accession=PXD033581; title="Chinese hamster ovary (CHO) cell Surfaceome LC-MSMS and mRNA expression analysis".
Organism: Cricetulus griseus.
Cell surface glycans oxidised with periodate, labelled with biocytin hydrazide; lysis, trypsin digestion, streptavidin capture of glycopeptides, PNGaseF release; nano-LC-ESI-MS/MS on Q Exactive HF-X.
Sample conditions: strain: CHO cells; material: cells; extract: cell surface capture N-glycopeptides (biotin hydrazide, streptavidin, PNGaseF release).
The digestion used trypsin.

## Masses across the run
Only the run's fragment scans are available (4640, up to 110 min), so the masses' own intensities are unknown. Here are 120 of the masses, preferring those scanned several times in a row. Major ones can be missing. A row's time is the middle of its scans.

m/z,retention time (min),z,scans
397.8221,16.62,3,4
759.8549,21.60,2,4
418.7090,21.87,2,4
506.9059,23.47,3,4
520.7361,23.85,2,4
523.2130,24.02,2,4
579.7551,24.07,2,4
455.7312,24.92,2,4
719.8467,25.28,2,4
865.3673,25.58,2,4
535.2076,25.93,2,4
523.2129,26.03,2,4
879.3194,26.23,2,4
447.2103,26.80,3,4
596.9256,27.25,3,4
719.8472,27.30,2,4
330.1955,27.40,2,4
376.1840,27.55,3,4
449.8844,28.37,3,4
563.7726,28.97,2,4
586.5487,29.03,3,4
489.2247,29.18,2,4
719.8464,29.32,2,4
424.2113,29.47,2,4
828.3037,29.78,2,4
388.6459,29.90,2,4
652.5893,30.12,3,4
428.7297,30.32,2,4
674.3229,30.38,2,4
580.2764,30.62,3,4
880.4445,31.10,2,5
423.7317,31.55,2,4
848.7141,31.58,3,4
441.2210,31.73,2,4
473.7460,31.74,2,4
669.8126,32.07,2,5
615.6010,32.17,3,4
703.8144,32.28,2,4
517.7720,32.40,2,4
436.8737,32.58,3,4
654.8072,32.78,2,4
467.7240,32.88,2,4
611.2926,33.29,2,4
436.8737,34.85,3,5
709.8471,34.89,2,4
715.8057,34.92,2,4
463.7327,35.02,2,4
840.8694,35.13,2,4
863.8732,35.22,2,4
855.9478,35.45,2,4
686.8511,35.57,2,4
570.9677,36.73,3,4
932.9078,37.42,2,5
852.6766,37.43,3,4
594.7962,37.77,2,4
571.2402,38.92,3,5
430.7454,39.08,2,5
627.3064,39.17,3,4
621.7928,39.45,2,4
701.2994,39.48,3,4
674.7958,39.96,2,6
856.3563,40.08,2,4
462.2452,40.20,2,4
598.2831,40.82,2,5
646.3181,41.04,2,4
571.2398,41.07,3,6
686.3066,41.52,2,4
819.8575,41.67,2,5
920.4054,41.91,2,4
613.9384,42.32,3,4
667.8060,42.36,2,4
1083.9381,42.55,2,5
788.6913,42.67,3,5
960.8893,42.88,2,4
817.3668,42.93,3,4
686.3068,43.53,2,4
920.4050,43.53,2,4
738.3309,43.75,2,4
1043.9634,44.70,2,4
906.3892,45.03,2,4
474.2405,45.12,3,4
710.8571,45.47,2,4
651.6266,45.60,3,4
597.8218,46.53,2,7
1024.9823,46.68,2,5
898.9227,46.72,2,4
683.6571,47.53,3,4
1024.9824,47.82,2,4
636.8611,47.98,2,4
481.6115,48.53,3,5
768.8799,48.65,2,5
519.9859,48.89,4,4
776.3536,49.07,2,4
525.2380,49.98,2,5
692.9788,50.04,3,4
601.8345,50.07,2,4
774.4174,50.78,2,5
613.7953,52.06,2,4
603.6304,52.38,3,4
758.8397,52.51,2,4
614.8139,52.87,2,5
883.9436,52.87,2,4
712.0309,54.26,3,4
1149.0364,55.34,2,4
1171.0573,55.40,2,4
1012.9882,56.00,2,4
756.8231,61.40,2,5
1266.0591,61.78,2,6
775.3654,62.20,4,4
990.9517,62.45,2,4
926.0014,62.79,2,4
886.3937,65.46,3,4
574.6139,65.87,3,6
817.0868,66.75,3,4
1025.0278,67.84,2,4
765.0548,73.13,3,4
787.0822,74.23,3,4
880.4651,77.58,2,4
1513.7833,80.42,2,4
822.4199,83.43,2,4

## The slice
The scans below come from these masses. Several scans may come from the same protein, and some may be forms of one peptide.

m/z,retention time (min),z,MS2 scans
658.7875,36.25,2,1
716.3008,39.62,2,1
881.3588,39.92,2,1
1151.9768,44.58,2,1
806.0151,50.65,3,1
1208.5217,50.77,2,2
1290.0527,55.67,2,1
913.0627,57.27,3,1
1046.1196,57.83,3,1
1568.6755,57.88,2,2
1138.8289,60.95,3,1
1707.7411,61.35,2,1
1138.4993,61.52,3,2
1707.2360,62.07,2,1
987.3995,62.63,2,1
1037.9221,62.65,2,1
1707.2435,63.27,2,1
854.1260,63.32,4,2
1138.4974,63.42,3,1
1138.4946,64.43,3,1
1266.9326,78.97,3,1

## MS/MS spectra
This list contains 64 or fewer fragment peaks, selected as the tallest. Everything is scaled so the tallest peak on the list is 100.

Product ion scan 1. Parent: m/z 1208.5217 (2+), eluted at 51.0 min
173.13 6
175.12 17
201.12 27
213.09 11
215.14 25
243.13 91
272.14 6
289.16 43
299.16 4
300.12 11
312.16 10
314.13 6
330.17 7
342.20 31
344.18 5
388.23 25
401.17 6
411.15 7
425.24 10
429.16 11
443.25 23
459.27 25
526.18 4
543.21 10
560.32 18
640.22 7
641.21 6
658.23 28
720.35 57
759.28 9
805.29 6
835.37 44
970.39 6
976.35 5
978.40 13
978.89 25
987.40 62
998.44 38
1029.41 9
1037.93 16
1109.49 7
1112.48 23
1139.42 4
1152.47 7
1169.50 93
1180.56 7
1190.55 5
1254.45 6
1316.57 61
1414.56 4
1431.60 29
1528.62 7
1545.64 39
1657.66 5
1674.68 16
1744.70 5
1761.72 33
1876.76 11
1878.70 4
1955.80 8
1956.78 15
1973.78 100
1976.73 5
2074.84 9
Hits: {"LEVTPDSENDFGNYNC[+58.0055]TAVNR": "90%"}
From: Neural cell adhesion molecule 1 (Ncam1, A0A9J7FY26)
Identified fragments: 173.13 internal VT-CO | 175.12 y1 | 201.12 internal VT | 213.09 internal PD | 215.14 a2 | 243.13 b2 | 272.14 y2-NH3 | 289.16 y2 | 300.12 internal PDS | 312.16 internal EVT-H2O | 314.13 internal TPD | 330.17 internal EVT | 342.20 b3 | 388.23 y3 | 401.17 internal TPDS | 425.24 b4-H2O | 429.16 internal PDSE | 443.25 b4 | 459.27 y4 | 543.21 internal PDSEN | 560.32 y5 | 658.23 internal PDSEND | 835.37 y7 | 978.40 y17-H2O++ | 978.89 y17-NH3++ | 987.40 y17++ | 998.44 y8 | 1029.41 y18-NH3++ | 1037.93 y18++ | 1112.48 y9 | 1152.47 y10-NH3 | 1169.50 y10 | 1316.57 y11 | 1431.60 y12 | 1528.62 y13-NH3 | 1545.64 y13 | 1657.66 y14-NH3 | 1674.68 y14 | 1744.70 y15-NH3 | 1761.72 y15 | 1955.80 y17-H2O | 1956.78 y17-NH3 | 1973.78 y17 | 2074.84 y18

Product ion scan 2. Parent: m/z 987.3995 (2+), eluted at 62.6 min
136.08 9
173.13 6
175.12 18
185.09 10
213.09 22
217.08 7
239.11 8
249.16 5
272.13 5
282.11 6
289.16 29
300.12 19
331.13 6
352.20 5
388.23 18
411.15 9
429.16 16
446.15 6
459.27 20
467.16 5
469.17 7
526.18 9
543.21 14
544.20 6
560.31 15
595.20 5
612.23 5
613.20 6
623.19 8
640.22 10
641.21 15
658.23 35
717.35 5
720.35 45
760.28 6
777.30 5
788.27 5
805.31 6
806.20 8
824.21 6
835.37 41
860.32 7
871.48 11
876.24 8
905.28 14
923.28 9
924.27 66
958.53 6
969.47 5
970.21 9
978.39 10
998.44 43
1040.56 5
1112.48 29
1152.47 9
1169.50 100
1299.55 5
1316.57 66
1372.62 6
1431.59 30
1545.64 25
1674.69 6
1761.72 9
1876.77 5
Against scan 1, the neutral mass is about 442.24 Da lighter. Shared peaks include that scan's y8, y9, y10, y11, y12, y13, y14 and y15.
Hits: {"PDSENDFGNYNC[+58.0055]TAVNR": "90%"}
From: Neural cell adhesion molecule 1 (Ncam1, A0A9J7FY26)
Identified fragments: 136.08 Imm-Y | 175.12 y1 | 185.09 a2 | 213.09 b2 | 217.08 internal SE | 282.11 b3-H2O | 289.16 y2 | 300.12 b3 | 388.23 y3 | 411.15 b4-H2O | 429.16 b4 | 446.15 internal DSEN | 459.27 y4 | 526.18 b5-NH3 | 543.21 b5 | 560.31 y5 | 640.22 b6-H2O | 641.21 b6-NH3 | 658.23 b6 | 777.30 a7 | 788.27 b7-NH3 | 805.31 b7 | 835.37 y7 | 978.39 prec-H2O++ | 998.44 y8 | 1112.48 y9 | 1152.47 y10-NH3 | 1169.50 y10 | 1299.55 y11-NH3 | 1316.57 y11 | 1431.59 y12 | 1545.64 y13 | 1674.69 y14 | 1761.72 y15

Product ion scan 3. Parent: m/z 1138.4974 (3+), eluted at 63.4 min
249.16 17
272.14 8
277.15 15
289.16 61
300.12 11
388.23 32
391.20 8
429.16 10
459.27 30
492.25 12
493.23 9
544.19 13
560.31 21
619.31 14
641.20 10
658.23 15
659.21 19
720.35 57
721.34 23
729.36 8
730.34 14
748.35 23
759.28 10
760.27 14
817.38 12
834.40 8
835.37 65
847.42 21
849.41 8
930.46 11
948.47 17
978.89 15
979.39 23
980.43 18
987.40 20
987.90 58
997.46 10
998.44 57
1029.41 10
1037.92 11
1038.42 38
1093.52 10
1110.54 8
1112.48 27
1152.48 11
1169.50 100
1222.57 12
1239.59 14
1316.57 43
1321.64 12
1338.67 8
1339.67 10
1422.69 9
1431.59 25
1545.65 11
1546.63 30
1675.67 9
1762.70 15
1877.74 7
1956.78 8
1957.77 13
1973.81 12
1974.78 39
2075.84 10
Relative to scan 1, the neutral mass is about 997.44 Da heavier. The peaks in common include scan 1's y4, y5, y7, y8, y9, y10, y11 and y12.
Hits: {"IYNTPSASYLEVTPDSEN[+0.9840]DFGNYNC[+58.0055]TAVNR": "90%"}
From: Neural cell adhesion molecule 1 (Ncam1, A0A9J7FY26)
Identified fragments: 249.16 a2 | 272.14 y2-NH3 | 277.15 b2 | 289.16 y2 | 300.12 internal PDS | 388.23 y3 | 391.20 b3 | 429.16 internal PDSE | 459.27 y4 | 492.25 b4 | 493.23 internal SYLE | 544.19 internal PDSEN[+0.9840] | 560.31 y5 | 619.31 internal PSASYL | 721.34 y6 | 729.36 b7-H2O | 730.34 b7-NH3 | 817.38 b8-NH3 | 834.40 b8 | 835.37 y7 | 978.89 y17-H2O++ | 979.39 y17-NH3++ | 980.43 b9-NH3 | 987.90 y17++ | 997.46 b9 | 998.44 y8 | 1029.41 y18-H2O++ | 1038.42 y18++ | 1093.52 b10-NH3 | 1110.54 b10 | 1112.48 y9 | 1152.48 y20++ | 1169.50 y10 | 1222.57 b11-NH3 | 1239.59 b11 | 1316.57 y11 | 1321.64 b12-NH3 | 1338.67 b12 | 1339.67 b12 M+1 | 1422.69 b13-NH3 | 1431.59 y12 | 1546.63 y13 | 1675.67 y14 | 1762.70 y15 | 1877.74 y16 | 1956.78 y17-H2O | 1957.77 y17-NH3 | 1974.78 y17 | 2075.84 y18

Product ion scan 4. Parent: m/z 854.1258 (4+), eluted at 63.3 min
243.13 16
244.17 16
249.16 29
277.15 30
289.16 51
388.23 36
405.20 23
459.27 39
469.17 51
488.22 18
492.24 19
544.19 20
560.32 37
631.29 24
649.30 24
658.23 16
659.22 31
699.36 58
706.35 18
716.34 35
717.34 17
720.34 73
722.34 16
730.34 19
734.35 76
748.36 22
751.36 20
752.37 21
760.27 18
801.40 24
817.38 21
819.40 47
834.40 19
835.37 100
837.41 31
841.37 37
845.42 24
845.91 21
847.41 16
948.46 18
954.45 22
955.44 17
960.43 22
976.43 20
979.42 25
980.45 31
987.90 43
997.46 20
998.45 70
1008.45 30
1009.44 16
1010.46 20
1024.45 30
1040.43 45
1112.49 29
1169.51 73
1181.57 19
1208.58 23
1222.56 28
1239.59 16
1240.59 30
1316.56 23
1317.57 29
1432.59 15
The same neutral mass as scan 3, in a different charge state and at about the same time. The peaks in common include scan 3's y4, y5, y7, y8, y9, y10, y11 and y17++.
Hits: {"IYNTPSASYLEVTPDSEN[+0.9840]DFGNYNC[+58.0055]TAVNR": "65%", "IYNTPSASYLEVTPDSENDFGNYNC[+58.0055]TAVNR as its M+1 isotope": "5%"}
Deamidation and a 13C precursor both add about 1 Da.
From: Neural cell adhesion molecule 1 (Ncam1, A0A9J7FY26), if the peptide is right
Identified fragments (best match): 249.16 a2 | 277.15 b2 | 289.16 y2 | 388.23 y3 | 459.27 y4 | 492.24 b4 | 560.32 y5 | 659.22 internal PDSEN[+0.9840]D | 730.34 b7-NH3 | 817.38 b8-NH3 | 834.40 b8 | 835.37 y7 | 980.45 b9-NH3 | 987.90 y17++ | 997.46 b9 | 998.45 y8 | 1112.49 y9 | 1169.51 y10 | 1222.56 b11-NH3 | 1239.59 b11 | 1316.56 y11 | 1317.57 y11 M+1

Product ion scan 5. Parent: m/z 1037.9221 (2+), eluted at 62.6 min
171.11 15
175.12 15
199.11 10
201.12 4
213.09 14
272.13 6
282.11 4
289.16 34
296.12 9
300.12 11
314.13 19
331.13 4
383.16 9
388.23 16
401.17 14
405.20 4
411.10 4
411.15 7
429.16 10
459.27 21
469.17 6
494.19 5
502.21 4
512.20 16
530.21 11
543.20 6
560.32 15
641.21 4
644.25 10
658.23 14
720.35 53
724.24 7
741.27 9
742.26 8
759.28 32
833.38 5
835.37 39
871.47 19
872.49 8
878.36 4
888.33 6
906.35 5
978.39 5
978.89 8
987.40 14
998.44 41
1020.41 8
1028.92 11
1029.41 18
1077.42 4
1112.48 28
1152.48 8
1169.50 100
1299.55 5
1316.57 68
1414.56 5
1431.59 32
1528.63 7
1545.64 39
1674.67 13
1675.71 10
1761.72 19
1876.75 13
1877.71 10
Relative to scan 2, the neutral mass is about 101.05 Da heavier. The peaks in common include scan 2's y8, y9, y10, y11, y12, y13, y14 and y15. Shifted by that mass: that scan's b2 to 314.13 (b3 here), b3 to 401.17 (b4 here), b4 to 530.21 (b5 here), b5 to 644.25 (b6 here), b6 to 759.28 (b7 here).
Hits: {"TPDSENDFGNYNC[+58.0055]TAVNR": "90%"}
From: Neural cell adhesion molecule 1 (Ncam1, A0A9J7FY26)
Identified fragments: 171.11 a2 | 175.12 y1 | 199.11 b2 | 213.09 internal PD | 272.13 y2-NH3 | 282.11 internal PDS-H2O | 289.16 y2 | 296.12 b3-H2O | 300.12 internal PDS | 314.13 b3 | 383.16 b4-H2O | 388.23 y3 | 401.17 b4 | 429.16 internal PDSE | 459.27 y4 | 502.21 a5 | 512.20 b5-H2O | 530.21 b5 | 543.20 internal PDSEN | 560.32 y5 | 644.25 b6 | 658.23 internal PDSEND | 741.27 b7-H2O | 742.26 b7-NH3 | 759.28 b7 | 835.37 y7 | 888.33 b8-H2O | 906.35 b8 | 978.39 y17-H2O++ | 978.89 y17-NH3++ | 987.40 y17++ | 998.44 y8 | 1028.92 prec-H2O++ | 1029.41 prec-NH3++ | 1077.42 b10 | 1112.48 y9 | 1152.48 y10-NH3 | 1169.50 y10 | 1299.55 y11-NH3 | 1316.57 y11 | 1414.56 y12-NH3 | 1431.59 y12 | 1528.63 y13-NH3 | 1545.64 y13 | 1674.67 y14 | 1761.72 y15 | 1876.75 y16

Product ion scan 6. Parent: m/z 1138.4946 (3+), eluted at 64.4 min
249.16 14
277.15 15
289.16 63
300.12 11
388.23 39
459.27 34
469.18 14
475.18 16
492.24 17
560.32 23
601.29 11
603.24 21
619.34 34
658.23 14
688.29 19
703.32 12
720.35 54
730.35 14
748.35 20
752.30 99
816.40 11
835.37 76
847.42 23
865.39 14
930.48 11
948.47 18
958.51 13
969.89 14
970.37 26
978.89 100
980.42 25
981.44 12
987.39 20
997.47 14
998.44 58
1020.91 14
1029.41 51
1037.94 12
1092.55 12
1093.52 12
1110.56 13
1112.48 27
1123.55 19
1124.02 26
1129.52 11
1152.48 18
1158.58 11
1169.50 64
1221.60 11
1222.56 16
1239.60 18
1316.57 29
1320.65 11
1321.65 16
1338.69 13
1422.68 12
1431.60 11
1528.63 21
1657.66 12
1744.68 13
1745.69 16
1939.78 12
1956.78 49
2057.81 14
Hits: {"IYNTPSASYLEVTPDSENDFGNYNC[+58.0055]TAVNR as its M+1 isotope": "75%", "IYNTPSASYLEVTPDSEN[+0.9840]DFGNYNC[+58.0055]TAVNR": "10%"}
Deamidation and a 13C precursor both add about 1 Da.
From: Neural cell adhesion molecule 1 (Ncam1, A0A9J7FY26)
Identified fragments (best match): 249.16 a2 | 277.15 b2 | 289.16 y2 | 300.12 internal PDS | 388.23 y3 | 459.27 y4 | 492.24 b4 | 560.32 y5 | 703.32 y6-H2O | 730.35 b7-NH3 | 816.40 b8-H2O | 835.37 y7 | 978.89 y17-NH3++ | 987.39 y17++ | 997.47 b9 | 998.44 y8 | 1029.41 y18-NH3++ | 1037.94 y18++ | 1092.55 b10-H2O | 1093.52 b10-NH3 | 1110.56 b10 | 1112.48 y9 | 1152.48 y10-NH3 | 1169.50 y10 | 1222.56 b11-NH3 | 1239.60 b11 | 1316.57 y11 | 1320.65 b12-H2O | 1321.65 b12-H2O M+1 | 1422.68 b13-NH3 | 1431.60 y12 | 1528.63 y13-NH3 | 1657.66 y14-NH3 | 1744.68 y15-NH3 | 1745.69 y15-NH3 M+1 | 1956.78 y17-NH3 | 2057.81 y18-NH3

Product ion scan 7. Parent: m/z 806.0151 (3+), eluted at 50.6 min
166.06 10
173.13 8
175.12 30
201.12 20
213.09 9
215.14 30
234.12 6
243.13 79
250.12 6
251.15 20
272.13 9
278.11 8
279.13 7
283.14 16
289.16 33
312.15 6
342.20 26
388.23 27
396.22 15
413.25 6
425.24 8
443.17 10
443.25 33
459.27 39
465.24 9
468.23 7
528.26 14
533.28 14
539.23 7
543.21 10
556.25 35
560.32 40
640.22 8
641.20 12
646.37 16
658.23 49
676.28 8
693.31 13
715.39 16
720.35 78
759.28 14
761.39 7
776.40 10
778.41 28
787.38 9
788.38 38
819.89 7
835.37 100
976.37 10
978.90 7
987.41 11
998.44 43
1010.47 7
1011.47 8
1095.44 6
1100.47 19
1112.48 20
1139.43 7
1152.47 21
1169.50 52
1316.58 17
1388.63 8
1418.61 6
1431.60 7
Same neutral mass as scan 1, in a different charge state and at about the same time. The peaks in common include that scan's y5, y7, y8, y9, y10, y11, y12 and y17++.
Hits: {"LEVTPDSENDFGNYNC[+58.0055]TAVNR": "90%"}
From: Neural cell adhesion molecule 1 (Ncam1, A0A9J7FY26)
Identified fragments: 173.13 internal VT-CO | 175.12 y1 | 201.12 internal VT | 213.09 internal PD | 215.14 a2 | 243.13 b2 | 250.12 internal NY-CO | 272.13 y2-NH3 | 278.11 internal NY | 289.16 y2 | 342.20 b3 | 388.23 y3 | 425.24 b4-H2O | 443.25 b4 | 459.27 y4 | 543.21 internal PDSEN | 560.32 y5 | 658.23 internal PDSEND | 835.37 y7 | 987.41 y17++ | 998.44 y8 | 1095.44 y9-NH3 | 1100.47 b10 | 1112.48 y9 | 1152.47 y10-NH3 | 1169.50 y10 | 1316.58 y11 | 1418.61 b13 | 1431.60 y12

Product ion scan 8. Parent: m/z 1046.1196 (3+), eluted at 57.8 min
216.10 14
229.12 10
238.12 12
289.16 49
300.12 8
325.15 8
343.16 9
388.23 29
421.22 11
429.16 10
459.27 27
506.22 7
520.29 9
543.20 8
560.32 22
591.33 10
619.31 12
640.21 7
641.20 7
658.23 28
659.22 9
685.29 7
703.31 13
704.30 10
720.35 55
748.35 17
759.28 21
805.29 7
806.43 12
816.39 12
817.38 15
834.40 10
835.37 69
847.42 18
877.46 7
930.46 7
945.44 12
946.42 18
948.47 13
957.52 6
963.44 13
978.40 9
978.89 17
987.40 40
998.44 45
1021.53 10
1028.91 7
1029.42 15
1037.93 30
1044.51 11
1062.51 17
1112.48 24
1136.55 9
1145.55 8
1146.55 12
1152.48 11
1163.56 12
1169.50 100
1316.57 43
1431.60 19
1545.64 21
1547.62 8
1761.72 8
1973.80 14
Against scan 1, this peptide measures about 720.31 Da heavier. The peaks in common include that scan's y10, y11, y12, y13, y15, y17, y17++ and y18++. Shifted by that mass: that scan's b2 to 963.44 (b9 here), b3 to 1062.51 (b10 here), b4 to 1163.56 (b11 here).
Hits: {"NTPSASYLEVTPDSENDFGNYNC[+58.0055]TAVNR": "90%"}
From: Neural cell adhesion molecule 1 (Ncam1, A0A9J7FY26)
Identified fragments: 216.10 b2 | 229.12 internal EV | 289.16 y2 | 300.12 internal PDS | 343.16 internal PSAS | 388.23 y3 | 429.16 internal PDSE | 459.27 y4 | 506.22 internal PSASY | 543.20 internal PDSEN | 560.32 y5 | 619.31 internal PSASYL | 658.23 internal PDSEND | 703.31 b7-H2O | 816.39 b8-H2O | 817.38 b8-NH3 | 834.40 b8 | 835.37 y7 | 945.44 b9-H2O | 946.42 b9-NH3 | 963.44 b9 | 978.40 y17-H2O++ | 978.89 y17-NH3++ | 987.40 y17++ | 998.44 y8 | 1029.42 y18-NH3++ | 1037.93 y18++ | 1044.51 b10-H2O | 1062.51 b10 | 1112.48 y9 | 1145.55 b11-H2O | 1152.48 y10-NH3 | 1163.56 b11 | 1169.50 y10 | 1316.57 y11 | 1431.60 y12 | 1545.64 y13 | 1761.72 y15 | 1973.80 y17

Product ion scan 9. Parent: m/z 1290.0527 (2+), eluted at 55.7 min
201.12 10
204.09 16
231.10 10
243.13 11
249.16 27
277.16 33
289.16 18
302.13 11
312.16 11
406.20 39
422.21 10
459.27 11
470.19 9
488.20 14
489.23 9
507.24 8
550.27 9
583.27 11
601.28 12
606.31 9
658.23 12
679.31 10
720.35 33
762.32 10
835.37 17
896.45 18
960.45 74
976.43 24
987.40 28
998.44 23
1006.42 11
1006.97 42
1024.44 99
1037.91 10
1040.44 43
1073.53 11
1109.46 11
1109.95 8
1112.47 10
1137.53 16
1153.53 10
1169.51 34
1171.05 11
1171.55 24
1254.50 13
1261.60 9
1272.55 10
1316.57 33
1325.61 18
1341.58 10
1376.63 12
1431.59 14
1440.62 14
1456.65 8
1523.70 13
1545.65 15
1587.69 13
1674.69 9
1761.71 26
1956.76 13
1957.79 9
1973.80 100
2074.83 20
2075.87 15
Against scan 1, the neutral mass is about 163.06 Da heavier. Recurring here: that scan's y12, y13, y14, y15, y17, y17++, y18 and y18++. Shifted by that mass: that scan's b2 to 406.20 (b3 here), b4 to 606.31 (b5 here).
Hits: {"YLEVTPDSENDFGNYNC[+58.0055]TAVNR": "90%"}
From: Neural cell adhesion molecule 1 (Ncam1, A0A9J7FY26)
Identified fragments: 249.16 a2 | 277.16 b2 | 289.16 y2 | 406.20 b3 | 459.27 y4 | 606.31 b5 | 658.23 internal PDSEND | 835.37 y7 | 987.40 y17++ | 998.44 y8 | 1037.91 y18++ | 1112.47 y9 | 1169.51 y10 | 1316.57 y11 | 1431.59 y12 | 1545.65 y13 | 1674.69 y14 | 1761.71 y15 | 1956.76 y17-NH3 | 1973.80 y17 | 2074.83 y18

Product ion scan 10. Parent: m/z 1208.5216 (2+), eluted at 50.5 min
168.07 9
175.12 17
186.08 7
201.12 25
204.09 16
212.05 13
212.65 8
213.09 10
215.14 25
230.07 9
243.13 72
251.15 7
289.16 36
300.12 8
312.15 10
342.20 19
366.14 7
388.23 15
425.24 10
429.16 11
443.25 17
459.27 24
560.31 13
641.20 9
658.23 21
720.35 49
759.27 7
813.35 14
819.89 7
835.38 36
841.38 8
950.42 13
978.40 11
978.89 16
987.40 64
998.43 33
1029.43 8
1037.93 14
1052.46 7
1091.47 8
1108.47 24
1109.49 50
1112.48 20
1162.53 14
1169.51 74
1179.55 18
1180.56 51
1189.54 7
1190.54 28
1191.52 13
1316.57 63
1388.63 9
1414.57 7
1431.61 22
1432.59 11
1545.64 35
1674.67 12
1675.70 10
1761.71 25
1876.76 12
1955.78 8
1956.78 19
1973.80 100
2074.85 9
The same precursor as scan 1. Shared peaks include scan 1's y12, y13, y14, y15, y17, y17++, y18 and y18++.
Hits: {"LEVTPDSENDFGNYNC[+58.0055]TAVNR": "90%"}
From: Neural cell adhesion molecule 1 (Ncam1, A0A9J7FY26)
Identified fragments: 175.12 y1 | 201.12 internal VT | 213.09 internal PD | 215.14 a2 | 243.13 b2 | 289.16 y2 | 300.12 internal PDS | 342.20 b3 | 388.23 y3 | 425.24 b4-H2O | 443.25 b4 | 459.27 y4 | 560.31 y5 | 658.23 internal PDSEND | 835.38 y7 | 978.40 y17-H2O++ | 978.89 y17-NH3++ | 987.40 y17++ | 998.43 y8 | 1029.43 y18-NH3++ | 1037.93 y18++ | 1112.48 y9 | 1169.51 y10 | 1316.57 y11 | 1414.57 y12-NH3 | 1431.61 y12 | 1545.64 y13 | 1674.67 y14 | 1761.71 y15 | 1876.76 y16 | 1955.78 y17-H2O | 1956.78 y17-NH3 | 1973.80 y17 | 2074.85 y18

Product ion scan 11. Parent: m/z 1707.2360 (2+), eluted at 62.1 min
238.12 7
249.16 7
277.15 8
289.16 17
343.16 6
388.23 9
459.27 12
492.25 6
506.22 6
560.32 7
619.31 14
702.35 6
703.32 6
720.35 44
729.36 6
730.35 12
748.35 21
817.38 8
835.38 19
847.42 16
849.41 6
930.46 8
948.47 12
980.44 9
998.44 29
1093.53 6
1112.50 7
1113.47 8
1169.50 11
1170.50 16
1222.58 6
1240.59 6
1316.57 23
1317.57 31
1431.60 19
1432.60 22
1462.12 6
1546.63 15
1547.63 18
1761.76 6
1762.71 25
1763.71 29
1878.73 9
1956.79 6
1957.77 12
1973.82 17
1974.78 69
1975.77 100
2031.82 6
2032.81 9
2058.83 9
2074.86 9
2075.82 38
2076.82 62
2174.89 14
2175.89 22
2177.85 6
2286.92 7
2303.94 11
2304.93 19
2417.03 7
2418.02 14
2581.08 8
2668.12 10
The same neutral mass as scan 3, at another charge. The peaks in common include that scan's y8, y10, y11, y12, y13, y15, y17 and y18.
Hits: {"IYNTPSASYLEVTPDSEN[+0.9840]DFGNYNC[+58.0055]TAVNR": "80%", "IYNTPSASYLEVTPDSENDFGN[+0.9840]YNC[+58.0055]TAVNR": "10%"}
These differ only in where the modification sits.
From: Neural cell adhesion molecule 1 (Ncam1, A0A9J7FY26)
Identified fragments (best match): 249.16 a2 | 277.15 b2 | 289.16 y2 | 343.16 internal PSAS | 388.23 y3 | 459.27 y4 | 492.25 b4 | 506.22 internal PSASY | 560.32 y5 | 619.31 internal PSASYL | 703.32 y6-H2O | 729.36 b7-H2O | 730.35 b7-NH3 | 817.38 b8-NH3 | 835.38 y7 | 980.44 b9-NH3 | 998.44 y8 | 1093.53 b10-NH3 | 1169.50 y10 | 1170.50 y10 M+1 | 1222.58 b11-NH3 | 1316.57 y11 | 1317.57 y11 M+1 | 1431.60 y12 | 1432.60 y12 M+1 | 1546.63 y13 | 1547.63 y13 M+1 | 1762.71 y15 | 1763.71 y15 M+1 | 1956.79 y17-H2O | 1957.77 y17-H2O M+1 | 1974.78 y17 | 1975.77 y17 M+1 | 2075.82 y18 | 2076.82 y18 M+1 | 2174.89 y19 | 2175.89 y19 M+1 | 2286.92 y20-NH3 | 2303.94 y20 | 2304.93 y20 M+1 | 2417.03 y21 | 2418.02 y21 M+1

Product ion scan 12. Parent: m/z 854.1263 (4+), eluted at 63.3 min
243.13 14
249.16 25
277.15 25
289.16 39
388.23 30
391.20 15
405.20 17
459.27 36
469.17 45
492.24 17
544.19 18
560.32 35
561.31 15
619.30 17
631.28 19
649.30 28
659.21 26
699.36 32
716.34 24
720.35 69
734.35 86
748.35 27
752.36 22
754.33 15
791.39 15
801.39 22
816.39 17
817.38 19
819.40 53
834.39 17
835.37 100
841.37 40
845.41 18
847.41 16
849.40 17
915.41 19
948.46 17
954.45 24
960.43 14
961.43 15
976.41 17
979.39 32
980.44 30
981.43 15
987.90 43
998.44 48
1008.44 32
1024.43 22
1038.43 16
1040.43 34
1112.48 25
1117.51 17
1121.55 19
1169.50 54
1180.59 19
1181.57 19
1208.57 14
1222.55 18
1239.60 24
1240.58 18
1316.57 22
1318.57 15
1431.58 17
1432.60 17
Same neutral mass as scan 3, in a different charge state and at about the same time. Shared peaks include that scan's y7, y8, y9, y10, y11, y12, y17++ and y18++.
Hits: {"IYNTPSASYLEVTPDSEN[+0.9840]DFGNYNC[+58.0055]TAVNR": "75%"}
From: Neural cell adhesion molecule 1 (Ncam1, A0A9J7FY26), if the peptide is right
Identified fragments: 243.13 internal LE | 249.16 a2 | 277.15 b2 | 289.16 y2 | 388.23 y3 | 391.20 b3 | 459.27 y4 | 492.24 b4 | 544.19 internal PDSEN[+0.9840] | 560.32 y5 | 619.30 internal PSASYL | 659.21 internal PDSEN[+0.9840]D | 816.39 b8-H2O | 817.38 b8-NH3 | 834.39 b8 | 835.37 y7 | 979.39 y17-NH3++ | 980.44 b9-NH3 | 987.90 y17++ | 998.44 y8 | 1038.43 y18++ | 1112.48 y9 | 1169.50 y10 | 1222.55 b11-NH3 | 1239.60 b11 | 1316.57 y11 | 1431.58 y12

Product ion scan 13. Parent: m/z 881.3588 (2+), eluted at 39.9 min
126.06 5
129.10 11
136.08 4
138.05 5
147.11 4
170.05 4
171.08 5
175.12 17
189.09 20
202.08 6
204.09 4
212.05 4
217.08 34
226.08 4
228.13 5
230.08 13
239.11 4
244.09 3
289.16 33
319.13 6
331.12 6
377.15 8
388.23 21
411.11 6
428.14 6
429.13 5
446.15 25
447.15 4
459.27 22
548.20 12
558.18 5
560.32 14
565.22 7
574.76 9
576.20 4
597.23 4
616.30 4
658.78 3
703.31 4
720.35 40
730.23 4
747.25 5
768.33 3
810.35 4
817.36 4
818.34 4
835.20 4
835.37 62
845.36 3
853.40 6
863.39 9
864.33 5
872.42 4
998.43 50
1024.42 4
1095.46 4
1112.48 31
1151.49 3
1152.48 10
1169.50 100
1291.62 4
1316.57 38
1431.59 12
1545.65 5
Relative to scan 2, this peptide measures about 212.08 Da lighter. The peaks in common include that scan's y5, y7, y8, y9, y10, y11, y12 and y13. Shifted by that mass: that scan's b4 to 217.08 (b2 here), b5 to 331.12 (b3 here), b6 to 446.15 (b4 here).
Hits: {"SENDFGNYNC[+58.0055]TAVNR": "90%"}
From: Neural cell adhesion molecule 1 (Ncam1, A0A9J7FY26)
Identified fragments: 136.08 Imm-Y | 175.12 y1 | 189.09 a2 | 202.08 internal ND-CO | 217.08 b2 | 226.08 internal EN-H2O | 230.08 internal ND | 244.09 internal EN | 289.16 y2 | 331.12 b3 | 377.15 internal NDF | 388.23 y3 | 428.14 b4-H2O | 429.13 b4-NH3 | 446.15 b4 | 459.27 y4 | 560.32 y5 | 576.20 b5-NH3 | 658.78 y11++ | 703.31 y6-H2O | 817.36 y7-H2O | 818.34 y7-NH3 | 835.37 y7 | 998.43 y8 | 1095.46 y9-NH3 | 1112.48 y9 | 1151.49 y10-H2O | 1152.48 y10-NH3 | 1169.50 y10 | 1316.57 y11 | 1431.59 y12 | 1545.65 y13

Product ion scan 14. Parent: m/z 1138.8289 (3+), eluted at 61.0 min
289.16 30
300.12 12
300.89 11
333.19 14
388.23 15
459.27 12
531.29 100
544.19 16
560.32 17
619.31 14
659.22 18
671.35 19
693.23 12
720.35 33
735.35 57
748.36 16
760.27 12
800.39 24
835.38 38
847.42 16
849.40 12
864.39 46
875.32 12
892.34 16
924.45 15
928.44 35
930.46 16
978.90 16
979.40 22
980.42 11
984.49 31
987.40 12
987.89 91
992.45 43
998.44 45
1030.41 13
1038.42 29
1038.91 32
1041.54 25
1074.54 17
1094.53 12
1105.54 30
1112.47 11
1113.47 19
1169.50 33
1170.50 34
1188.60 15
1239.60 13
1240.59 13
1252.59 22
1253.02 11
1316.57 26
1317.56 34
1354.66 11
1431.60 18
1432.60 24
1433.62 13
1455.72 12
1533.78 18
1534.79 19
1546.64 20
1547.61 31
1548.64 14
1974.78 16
Hits: {"IYNTPSASYLEVTPDSEN[+0.9840]DFGNYNC[+58.0055]TAVNR as its M+1 isotope": "65%", "IYN[+0.9840]TPSASYLEVTPDSEN[+0.9840]DFGNYNC[+58.0055]TAVNR": "20%"}
Deamidation and a 13C precursor both add about 1 Da.
From: Neural cell adhesion molecule 1 (Ncam1, A0A9J7FY26)
Identified fragments (best match): 289.16 y2 | 300.12 internal PDS | 388.23 y3 | 459.27 y4 | 544.19 internal PDSEN[+0.9840] | 560.32 y5 | 619.31 internal PSASYL | 835.38 y7 | 978.90 y17-H2O++ | 979.40 y17-H2O++ M+1 | 980.42 b9-NH3 | 987.89 y17++ | 998.44 y8 | 1038.42 y18++ | 1112.47 y9 | 1113.47 y9 M+1 | 1169.50 y10 | 1170.50 y10 M+1 | 1239.60 b11 | 1316.57 y11 | 1431.60 y12 | 1432.60 y12 M+1 | 1546.64 y13 | 1974.78 y17

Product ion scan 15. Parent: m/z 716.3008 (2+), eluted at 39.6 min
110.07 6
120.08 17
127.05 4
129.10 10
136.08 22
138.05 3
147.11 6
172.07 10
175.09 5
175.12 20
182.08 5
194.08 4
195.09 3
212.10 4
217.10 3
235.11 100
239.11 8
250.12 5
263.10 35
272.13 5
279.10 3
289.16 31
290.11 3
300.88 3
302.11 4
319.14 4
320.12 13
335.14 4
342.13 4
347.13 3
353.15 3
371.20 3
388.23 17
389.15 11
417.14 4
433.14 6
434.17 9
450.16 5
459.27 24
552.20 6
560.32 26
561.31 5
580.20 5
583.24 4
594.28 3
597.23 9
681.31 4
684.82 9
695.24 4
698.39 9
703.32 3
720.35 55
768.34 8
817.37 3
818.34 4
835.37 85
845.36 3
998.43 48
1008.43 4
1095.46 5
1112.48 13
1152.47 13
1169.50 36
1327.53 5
Compared with scan 13, this peptide measures about 330.12 Da lighter. The peaks in common include that scan's y2, y3, y4, y5, y7, y8, y9 and y10.
Hits: {"DFGNYNC[+58.0055]TAVNR": "90%"}
From: Neural cell adhesion molecule 1 (Ncam1, A0A9J7FY26)
Identified fragments: 120.08 Imm-F | 136.08 Imm-Y | 172.07 internal GN | 175.12 y1 | 235.11 a2 | 263.10 b2 | 272.13 y2-NH3 | 289.16 y2 | 302.11 b3-H2O | 319.14 internal FGN | 320.12 b3 | 335.14 internal GNY | 371.20 y3-NH3 | 388.23 y3 | 417.14 b4-NH3 | 434.17 b4 | 459.27 y4 | 560.32 y5 | 580.20 b5-NH3 | 597.23 b5 | 703.32 y6-H2O | 817.37 y7-H2O | 818.34 y7-NH3 | 835.37 y7 | 998.43 y8 | 1095.46 y9-NH3 | 1112.48 y9 | 1152.47 y10-NH3 | 1169.50 y10

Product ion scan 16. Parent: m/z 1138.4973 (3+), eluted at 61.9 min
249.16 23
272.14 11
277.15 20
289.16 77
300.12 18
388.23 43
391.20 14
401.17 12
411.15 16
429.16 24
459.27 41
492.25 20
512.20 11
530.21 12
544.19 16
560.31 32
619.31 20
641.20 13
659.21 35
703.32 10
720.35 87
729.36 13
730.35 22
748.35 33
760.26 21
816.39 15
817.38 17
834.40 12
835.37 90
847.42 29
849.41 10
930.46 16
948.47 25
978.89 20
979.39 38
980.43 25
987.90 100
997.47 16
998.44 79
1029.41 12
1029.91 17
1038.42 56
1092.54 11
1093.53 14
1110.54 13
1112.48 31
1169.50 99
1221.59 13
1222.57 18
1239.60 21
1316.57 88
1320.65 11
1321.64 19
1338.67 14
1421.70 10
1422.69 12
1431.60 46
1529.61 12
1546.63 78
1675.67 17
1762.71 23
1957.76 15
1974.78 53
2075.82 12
Same precursor as scan 3, but 2 min earlier. The peaks in common include that scan's y12, y13, y14, y15, y17, y17++, y18 and y18++.
Hits: {"IYNTPSASYLEVTPDSEN[+0.9840]DFGNYNC[+58.0055]TAVNR": "90%"}
From: Neural cell adhesion molecule 1 (Ncam1, A0A9J7FY26)
Identified fragments: 249.16 a2 | 272.14 y2-NH3 | 277.15 b2 | 289.16 y2 | 300.12 internal PDS | 388.23 y3 | 391.20 b3 | 401.17 internal TPDS | 429.16 internal PDSE | 459.27 y4 | 492.25 b4 | 544.19 internal PDSEN[+0.9840] | 560.31 y5 | 619.31 internal PSASYL | 703.32 y6-H2O | 729.36 b7-H2O | 730.35 b7-NH3 | 816.39 b8-H2O | 817.38 b8-NH3 | 834.40 b8 | 835.37 y7 | 978.89 y17-H2O++ | 979.39 y17-H2O++ M+1 | 980.43 b9-NH3 | 987.90 y17++ | 997.47 b9 | 998.44 y8 | 1029.41 y18-H2O++ | 1029.91 y18-NH3++ | 1038.42 y18++ | 1092.54 b10-H2O | 1093.53 b10-NH3 | 1110.54 b10 | 1112.48 y9 | 1169.50 y10 | 1221.59 b11-H2O | 1222.57 b11-NH3 | 1239.60 b11 | 1316.57 y11 | 1320.65 b12-H2O | 1321.64 b12-NH3 | 1338.67 b12 | 1421.70 b13-H2O | 1422.69 b13-NH3 | 1431.60 y12 | 1529.61 y13-NH3 | 1546.63 y13 | 1675.67 y14 | 1762.71 y15 | 1957.76 y17-NH3 | 1974.78 y17 | 2075.82 y18

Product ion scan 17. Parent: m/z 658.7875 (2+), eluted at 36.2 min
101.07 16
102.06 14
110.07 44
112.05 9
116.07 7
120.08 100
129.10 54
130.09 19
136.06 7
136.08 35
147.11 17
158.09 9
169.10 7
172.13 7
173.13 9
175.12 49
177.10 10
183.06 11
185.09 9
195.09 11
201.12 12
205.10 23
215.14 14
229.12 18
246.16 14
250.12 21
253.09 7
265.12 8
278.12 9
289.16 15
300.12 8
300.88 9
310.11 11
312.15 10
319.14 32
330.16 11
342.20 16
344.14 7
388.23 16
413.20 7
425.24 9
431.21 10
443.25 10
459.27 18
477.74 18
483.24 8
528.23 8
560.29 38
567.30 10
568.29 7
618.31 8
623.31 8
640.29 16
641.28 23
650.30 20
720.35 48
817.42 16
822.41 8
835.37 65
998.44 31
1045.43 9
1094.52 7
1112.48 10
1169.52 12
Against scan 15, this peptide measures about 115.03 Da lighter. The peaks in common include that scan's y1, y2, y3, y4, y7, y8, y9 and y10. Moved by the same mass: that scan's b3 to 205.10 (b2 here), b4 to 319.14 (b3 here).
Hits: {"FGNYNC[+58.0055]TAVNR": "90%"}
From: Neural cell adhesion molecule 1 (Ncam1, A0A9J7FY26)
Identified fragments: 120.08 Imm-F | 136.08 Imm-Y | 158.09 y1-NH3 | 175.12 y1 | 177.10 a2 | 205.10 b2 | 289.16 y2 | 319.14 b3 | 388.23 y3 | 459.27 y4 | 835.37 y7 | 998.44 y8 | 1112.48 y9 | 1169.52 y10

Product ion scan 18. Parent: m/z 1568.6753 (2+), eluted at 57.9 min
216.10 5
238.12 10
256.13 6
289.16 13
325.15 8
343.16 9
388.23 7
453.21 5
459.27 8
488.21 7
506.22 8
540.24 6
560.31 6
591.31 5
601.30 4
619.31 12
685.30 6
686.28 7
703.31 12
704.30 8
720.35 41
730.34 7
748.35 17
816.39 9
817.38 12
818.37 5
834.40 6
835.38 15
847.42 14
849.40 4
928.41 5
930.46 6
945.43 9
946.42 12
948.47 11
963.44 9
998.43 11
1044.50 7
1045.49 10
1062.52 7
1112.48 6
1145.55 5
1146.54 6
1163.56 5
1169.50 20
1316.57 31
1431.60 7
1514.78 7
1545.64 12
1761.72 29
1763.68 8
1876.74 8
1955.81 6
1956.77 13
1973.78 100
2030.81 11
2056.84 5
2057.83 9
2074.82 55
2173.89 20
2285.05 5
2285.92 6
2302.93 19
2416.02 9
Same neutral mass as scan 8, in a different charge state and at about the same time. Recurring here: that scan's y8, y9, y10, y11, y12, y13, y15 and y17.
Hits: {"NTPSASYLEVTPDSENDFGNYNC[+58.0055]TAVNR": "90%"}
From: Neural cell adhesion molecule 1 (Ncam1, A0A9J7FY26)
Identified fragments: 216.10 b2 | 238.12 internal PSA-H2O | 256.13 internal PSA | 289.16 y2 | 343.16 internal PSAS | 388.23 y3 | 453.21 b5-H2O | 459.27 y4 | 506.22 internal PSASY | 540.24 b6-H2O | 560.31 y5 | 619.31 internal PSASYL | 703.31 b7-H2O | 704.30 b7-NH3 | 816.39 b8-H2O | 817.38 b8-NH3 | 834.40 b8 | 835.38 y7 | 945.43 b9-H2O | 946.42 b9-NH3 | 963.44 b9 | 998.43 y8 | 1044.50 b10-H2O | 1045.49 b10-NH3 | 1062.52 b10 | 1112.48 y9 | 1145.55 b11-H2O | 1146.54 b11-NH3 | 1163.56 b11 | 1169.50 y10 | 1316.57 y11 | 1431.60 y12 | 1545.64 y13 | 1761.72 y15 | 1876.74 y16 | 1956.77 y17-NH3 | 1973.78 y17 | 2056.84 y18-H2O | 2057.83 y18-NH3 | 2074.82 y18 | 2173.89 y19 | 2285.92 y20-NH3 | 2302.93 y20 | 2416.02 b22

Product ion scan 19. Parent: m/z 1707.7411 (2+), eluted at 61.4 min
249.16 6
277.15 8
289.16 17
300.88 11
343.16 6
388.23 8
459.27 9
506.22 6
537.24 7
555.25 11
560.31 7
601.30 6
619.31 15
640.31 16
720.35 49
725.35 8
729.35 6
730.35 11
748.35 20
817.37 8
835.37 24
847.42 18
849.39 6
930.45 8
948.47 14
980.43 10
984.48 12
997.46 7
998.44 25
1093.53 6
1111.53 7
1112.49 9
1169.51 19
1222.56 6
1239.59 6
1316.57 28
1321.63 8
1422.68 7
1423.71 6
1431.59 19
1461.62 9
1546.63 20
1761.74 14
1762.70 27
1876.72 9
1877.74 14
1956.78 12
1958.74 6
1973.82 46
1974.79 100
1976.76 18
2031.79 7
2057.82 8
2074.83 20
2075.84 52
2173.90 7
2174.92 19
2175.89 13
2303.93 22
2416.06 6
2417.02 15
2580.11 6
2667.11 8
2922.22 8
Hits: {"IYNTPSASYLEVTPDSEN[+0.9840]DFGNYNC[+58.0055]TAVNR as its M+1 isotope": "70%", "IYN[+0.9840]TPSASYLEVTPDSEN[+0.9840]DFGNYNC[+58.0055]TAVNR": "20%"}
Deamidation and a 13C precursor both add about 1 Da.
From: Neural cell adhesion molecule 1 (Ncam1, A0A9J7FY26)
Identified fragments (best match): 249.16 a2 | 277.15 b2 | 289.16 y2 | 343.16 internal PSAS | 388.23 y3 | 459.27 y4 | 506.22 internal PSASY | 560.31 y5 | 619.31 internal PSASYL | 729.35 b7-H2O | 730.35 b7-NH3 | 817.37 b8-NH3 | 835.37 y7 | 980.43 b9-NH3 | 997.46 b9 | 998.44 y8 | 1093.53 b10-NH3 | 1112.49 y9 | 1169.51 y10 | 1222.56 b11-NH3 | 1239.59 b11 | 1316.57 y11 | 1321.63 b12-NH3 | 1422.68 b13-NH3 | 1431.59 y12 | 1461.62 y26++ | 1546.63 y13 | 1762.70 y15 | 1877.74 y16 | 1956.78 y17-H2O | 1974.79 y17 | 2057.82 y18-H2O | 2075.84 y18 | 2174.92 y19 | 2303.93 y20 | 2416.06 b22 | 2417.02 y21 | 2580.11 y22 | 2667.11 y23 | 2922.22 y26

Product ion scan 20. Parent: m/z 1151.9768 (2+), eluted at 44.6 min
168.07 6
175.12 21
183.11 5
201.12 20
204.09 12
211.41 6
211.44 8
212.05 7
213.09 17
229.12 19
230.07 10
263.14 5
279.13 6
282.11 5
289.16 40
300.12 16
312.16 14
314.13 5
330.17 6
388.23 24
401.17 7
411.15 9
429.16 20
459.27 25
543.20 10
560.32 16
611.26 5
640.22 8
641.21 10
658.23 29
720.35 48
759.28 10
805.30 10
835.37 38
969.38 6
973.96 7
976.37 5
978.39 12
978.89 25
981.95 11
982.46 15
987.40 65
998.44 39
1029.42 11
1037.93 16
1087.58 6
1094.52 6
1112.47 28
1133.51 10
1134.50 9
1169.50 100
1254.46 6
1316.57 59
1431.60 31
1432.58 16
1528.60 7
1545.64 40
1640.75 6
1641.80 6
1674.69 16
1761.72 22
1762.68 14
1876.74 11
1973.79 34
Compared with scan 7, the neutral mass is about 113.08 Da lighter. Shared peaks include that scan's y4, y5, y7, y8, y9, y10, y11 and y12. Moved by the same mass: scan 7's b3 to 229.12 (b2 here), b4 to 330.17 (b3 here), b10 to 987.40 (b9 here).
Hits: {"EVTPDSENDFGNYNC[+58.0055]TAVNR": "90%"}
From: Neural cell adhesion molecule 1 (Ncam1, A0A9J7FY26)
Identified fragments: 175.12 y1 | 201.12 a2 | 213.09 internal PD | 229.12 b2 | 282.11 internal PDS-H2O | 289.16 y2 | 300.12 internal PDS | 312.16 b3-H2O | 314.13 internal TPD | 330.17 b3 | 388.23 y3 | 401.17 internal TPDS | 429.16 internal PDSE | 459.27 y4 | 543.20 internal PDSEN | 560.32 y5 | 658.23 internal PDSEND | 835.37 y7 | 969.38 b9-H2O | 978.39 y17-H2O++ | 978.89 y17-NH3++ | 987.40 b9 | 998.44 y8 | 1029.42 y18-NH3++ | 1037.93 y18++ | 1112.47 y9 | 1169.50 y10 | 1316.57 y11 | 1431.60 y12 | 1528.60 y13-NH3 | 1545.64 y13 | 1674.69 y14 | 1761.72 y15 | 1876.74 y16 | 1973.79 y17

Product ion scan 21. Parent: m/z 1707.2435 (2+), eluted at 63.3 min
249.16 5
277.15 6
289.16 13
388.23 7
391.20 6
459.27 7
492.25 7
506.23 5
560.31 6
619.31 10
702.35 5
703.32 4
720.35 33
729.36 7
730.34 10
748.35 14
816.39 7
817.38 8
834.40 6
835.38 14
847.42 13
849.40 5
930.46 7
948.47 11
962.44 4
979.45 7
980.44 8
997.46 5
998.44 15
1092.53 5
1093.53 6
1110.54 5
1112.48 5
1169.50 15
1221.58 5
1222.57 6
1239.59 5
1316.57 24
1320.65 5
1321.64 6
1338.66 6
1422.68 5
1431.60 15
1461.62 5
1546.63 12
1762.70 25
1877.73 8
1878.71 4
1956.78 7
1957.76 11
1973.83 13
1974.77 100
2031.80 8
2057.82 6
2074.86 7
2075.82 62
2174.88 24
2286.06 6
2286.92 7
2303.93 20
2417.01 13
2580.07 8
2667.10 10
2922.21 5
The same neutral mass as scan 3, at another charge and at about the same time. Recurring here: scan 3's y10, y11, y12, y13, y15, y16, y17 and y18.
Hits: {"IYNTPSASYLEVTPDSEN[+0.9840]DFGNYNC[+58.0055]TAVNR": "90%"}
From: Neural cell adhesion molecule 1 (Ncam1, A0A9J7FY26)
Identified fragments: 249.16 a2 | 277.15 b2 | 289.16 y2 | 388.23 y3 | 391.20 b3 | 459.27 y4 | 492.25 b4 | 506.23 internal PSASY | 560.31 y5 | 619.31 internal PSASYL | 703.32 y6-H2O | 729.36 b7-H2O | 730.34 b7-NH3 | 816.39 b8-H2O | 817.38 b8-NH3 | 834.40 b8 | 835.38 y7 | 979.45 b9-H2O | 980.44 b9-NH3 | 997.46 b9 | 998.44 y8 | 1092.53 b10-H2O | 1093.53 b10-NH3 | 1110.54 b10 | 1112.48 y9 | 1169.50 y10 | 1221.58 b11-H2O | 1222.57 b11-NH3 | 1239.59 b11 | 1316.57 y11 | 1320.65 b12-H2O | 1321.64 b12-NH3 | 1338.66 b12 | 1422.68 b13-NH3 | 1431.60 y12 | 1461.62 y26++ | 1546.63 y13 | 1762.70 y15 | 1877.73 y16 | 1956.78 y17-H2O | 1957.76 y17-NH3 | 1974.77 y17 | 2057.82 y18-H2O | 2075.82 y18 | 2174.88 y19 | 2286.92 y20-NH3 | 2303.93 y20 | 2417.01 y21 | 2580.07 y22 | 2667.10 y23 | 2922.21 y26

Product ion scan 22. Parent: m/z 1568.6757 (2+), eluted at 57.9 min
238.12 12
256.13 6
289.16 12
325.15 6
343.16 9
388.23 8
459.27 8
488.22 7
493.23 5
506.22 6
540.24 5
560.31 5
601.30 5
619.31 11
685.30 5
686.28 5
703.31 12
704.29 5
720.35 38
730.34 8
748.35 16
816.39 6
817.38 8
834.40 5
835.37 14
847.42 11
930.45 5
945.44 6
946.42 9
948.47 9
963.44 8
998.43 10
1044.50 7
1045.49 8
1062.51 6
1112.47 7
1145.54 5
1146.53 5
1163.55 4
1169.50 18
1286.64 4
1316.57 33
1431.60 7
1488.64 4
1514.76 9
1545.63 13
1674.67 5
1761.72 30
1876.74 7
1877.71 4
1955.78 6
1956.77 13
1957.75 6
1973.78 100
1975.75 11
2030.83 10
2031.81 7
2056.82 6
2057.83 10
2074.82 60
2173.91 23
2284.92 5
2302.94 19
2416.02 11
The same neutral mass as scan 8, in a different charge state and at about the same time. Recurring here: scan 8's y8, y9, y10, y11, y12, y13, y15 and y17.
Hits: {"NTPSASYLEVTPDSENDFGNYNC[+58.0055]TAVNR": "90%"}
From: Neural cell adhesion molecule 1 (Ncam1, A0A9J7FY26)
Identified fragments: 238.12 internal PSA-H2O | 256.13 internal PSA | 289.16 y2 | 343.16 internal PSAS | 388.23 y3 | 459.27 y4 | 493.23 internal SYLE | 506.22 internal PSASY | 540.24 b6-H2O | 560.31 y5 | 619.31 internal PSASYL | 703.31 b7-H2O | 704.29 b7-NH3 | 816.39 b8-H2O | 817.38 b8-NH3 | 834.40 b8 | 835.37 y7 | 945.44 b9-H2O | 946.42 b9-NH3 | 963.44 b9 | 998.43 y8 | 1044.50 b10-H2O | 1045.49 b10-NH3 | 1062.51 b10 | 1112.47 y9 | 1145.54 b11-H2O | 1146.53 b11-NH3 | 1163.55 b11 | 1169.50 y10 | 1316.57 y11 | 1431.60 y12 | 1545.63 y13 | 1674.67 y14 | 1761.72 y15 | 1876.74 y16 | 1955.78 y17-H2O | 1956.77 y17-NH3 | 1973.78 y17 | 2056.82 y18-H2O | 2057.83 y18-NH3 | 2074.82 y18 | 2173.91 y19 | 2284.92 b21-NH3 | 2302.94 y20 | 2416.02 b22

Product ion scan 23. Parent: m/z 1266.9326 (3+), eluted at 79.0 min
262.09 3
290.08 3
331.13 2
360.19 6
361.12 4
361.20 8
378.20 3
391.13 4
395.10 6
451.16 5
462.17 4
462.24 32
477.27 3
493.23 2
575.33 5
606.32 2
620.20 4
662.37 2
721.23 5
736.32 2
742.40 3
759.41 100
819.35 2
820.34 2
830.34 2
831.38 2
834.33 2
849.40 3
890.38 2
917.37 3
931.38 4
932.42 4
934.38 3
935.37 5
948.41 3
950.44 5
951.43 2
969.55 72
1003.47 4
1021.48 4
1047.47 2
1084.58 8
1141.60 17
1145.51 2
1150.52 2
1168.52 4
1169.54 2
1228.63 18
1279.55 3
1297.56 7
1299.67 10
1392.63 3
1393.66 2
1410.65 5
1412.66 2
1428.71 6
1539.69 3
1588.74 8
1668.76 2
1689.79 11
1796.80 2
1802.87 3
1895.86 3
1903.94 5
Hits: {"ITYVENQTAM[+15.9949]ELEEQVTLTC[+58.0055]EASGDPIPSITWR": "90%"}
From: Neural cell adhesion molecule 1 (Ncam1, A0A9J7FY26)
Identified fragments: 360.19 b3-H2O | 361.20 y2 | 378.20 b3 | 462.24 y3 | 477.27 b4 | 493.23 internal TYVE | 575.33 y4 | 606.32 b5 | 662.37 y5 | 759.41 y6 | 831.38 b7-NH3 | 969.55 y8 | 1003.47 b9-NH3 | 1084.58 y9 | 1141.60 y10 | 1228.63 y11 | 1279.55 b11-NH3 | 1299.67 y12 | 1392.63 b12-NH3 | 1428.71 y13

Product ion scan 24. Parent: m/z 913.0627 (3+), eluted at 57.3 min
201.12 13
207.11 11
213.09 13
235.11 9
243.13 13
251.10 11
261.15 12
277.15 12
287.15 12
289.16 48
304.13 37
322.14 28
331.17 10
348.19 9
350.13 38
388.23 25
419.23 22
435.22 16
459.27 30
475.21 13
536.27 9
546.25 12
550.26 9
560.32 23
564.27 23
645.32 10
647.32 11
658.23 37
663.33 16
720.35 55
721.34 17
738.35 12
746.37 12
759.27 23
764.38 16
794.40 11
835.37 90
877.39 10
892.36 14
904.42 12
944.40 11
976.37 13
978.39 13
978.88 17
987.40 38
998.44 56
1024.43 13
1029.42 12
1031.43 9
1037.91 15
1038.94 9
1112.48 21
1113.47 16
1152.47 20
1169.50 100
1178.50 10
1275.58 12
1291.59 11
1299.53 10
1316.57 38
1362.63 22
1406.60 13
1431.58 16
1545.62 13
Relative to scan 9, the neutral mass is about 158.08 Da heavier. Recurring here: that scan's y8, y9, y10, y11, y12, y13, y17++ and y18++. Moved by the same mass: scan 9's b2 to 435.22 (b4 here), b3 to 564.27 (b5 here), b5 to 764.38 (b7 here).
Hits: {"ASYLEVTPDSENDFGNYNC[+58.0055]TAVNR": "90%"}
From: Neural cell adhesion molecule 1 (Ncam1, A0A9J7FY26)
Identified fragments: 201.12 internal VT | 213.09 internal PD | 251.10 internal SY | 277.15 internal YL | 289.16 y2 | 304.13 b3-H2O | 322.14 b3 | 388.23 y3 | 435.22 b4 | 459.27 y4 | 536.27 a5 | 546.25 b5-H2O | 560.32 y5 | 564.27 b5 | 645.32 b6-H2O | 658.23 internal PDSEND | 663.33 b6 | 721.34 y6 | 746.37 b7-H2O | 764.38 b7 | 835.37 y7 | 978.39 y17-H2O++ | 978.88 y17-NH3++ | 987.40 y17++ | 998.44 y8 | 1029.42 y18-NH3++ | 1037.91 y18++ | 1112.48 y9 | 1152.47 y10-NH3 | 1169.50 y10 | 1299.53 y11-NH3 | 1316.57 y11 | 1431.58 y12 | 1545.62 y13

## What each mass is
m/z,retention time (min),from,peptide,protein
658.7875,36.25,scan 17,FGNYNC[+58.0055]TAVNR,Ncam1
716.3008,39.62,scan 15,DFGNYNC[+58.0055]TAVNR,Ncam1
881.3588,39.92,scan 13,SENDFGNYNC[+58.0055]TAVNR,Ncam1
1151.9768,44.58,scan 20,EVTPDSENDFGNYNC[+58.0055]TAVNR,Ncam1
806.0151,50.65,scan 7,LEVTPDSENDFGNYNC[+58.0055]TAVNR,Ncam1
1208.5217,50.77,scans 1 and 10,LEVTPDSENDFGNYNC[+58.0055]TAVNR,Ncam1
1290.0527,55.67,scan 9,YLEVTPDSENDFGNYNC[+58.0055]TAVNR,Ncam1
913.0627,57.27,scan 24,ASYLEVTPDSENDFGNYNC[+58.0055]TAVNR,Ncam1
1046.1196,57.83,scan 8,NTPSASYLEVTPDSENDFGNYNC[+58.0055]TAVNR,Ncam1
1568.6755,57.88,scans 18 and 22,NTPSASYLEVTPDSENDFGNYNC[+58.0055]TAVNR,Ncam1
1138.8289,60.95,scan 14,IYNTPSASYLEVTPDSEN[+0.9840]DFGNYNC[+58.0055]TAVNR as its M+1 isotope (uncertain),Ncam1
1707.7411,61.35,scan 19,IYNTPSASYLEVTPDSEN[+0.9840]DFGNYNC[+58.0055]TAVNR as its M+1 isotope (uncertain),Ncam1
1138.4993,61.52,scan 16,IYNTPSASYLEVTPDSEN[+0.9840]DFGNYNC[+58.0055]TAVNR,Ncam1
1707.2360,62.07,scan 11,IYNTPSASYLEVTPDSEN[+0.9840]DFGNYNC[+58.0055]TAVNR (site uncertain),Ncam1
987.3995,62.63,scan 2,PDSENDFGNYNC[+58.0055]TAVNR,Ncam1
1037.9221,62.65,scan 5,TPDSENDFGNYNC[+58.0055]TAVNR,Ncam1
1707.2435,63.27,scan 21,IYNTPSASYLEVTPDSEN[+0.9840]DFGNYNC[+58.0055]TAVNR,Ncam1
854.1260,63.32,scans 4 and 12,IYNTPSASYLEVTPDSEN[+0.9840]DFGNYNC[+58.0055]TAVNR (uncertain),"Ncam1, if the peptide is right"
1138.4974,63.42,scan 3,IYNTPSASYLEVTPDSEN[+0.9840]DFGNYNC[+58.0055]TAVNR,Ncam1
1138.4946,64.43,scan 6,IYNTPSASYLEVTPDSENDFGNYNC[+58.0055]TAVNR as its M+1 isotope (uncertain),Ncam1
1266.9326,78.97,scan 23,ITYVENQTAM[+15.9949]ELEEQVTLTC[+58.0055]EASGDPIPSITWR,Ncam1

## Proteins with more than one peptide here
- Scans 1, 2, 3, 5, 6, 7, 8, 9, 10, 11, 13, 14, 15, 16, 17, 18, 19, 20, 21, 22, 23 and 24: 12 peptides of Neural cell adhesion molecule 1 (Ncam1, A0A9J7FY26). These scans cover residues 311-343 and 456-485 of its 1122 residues. Scans 4 and 12 may belong here too.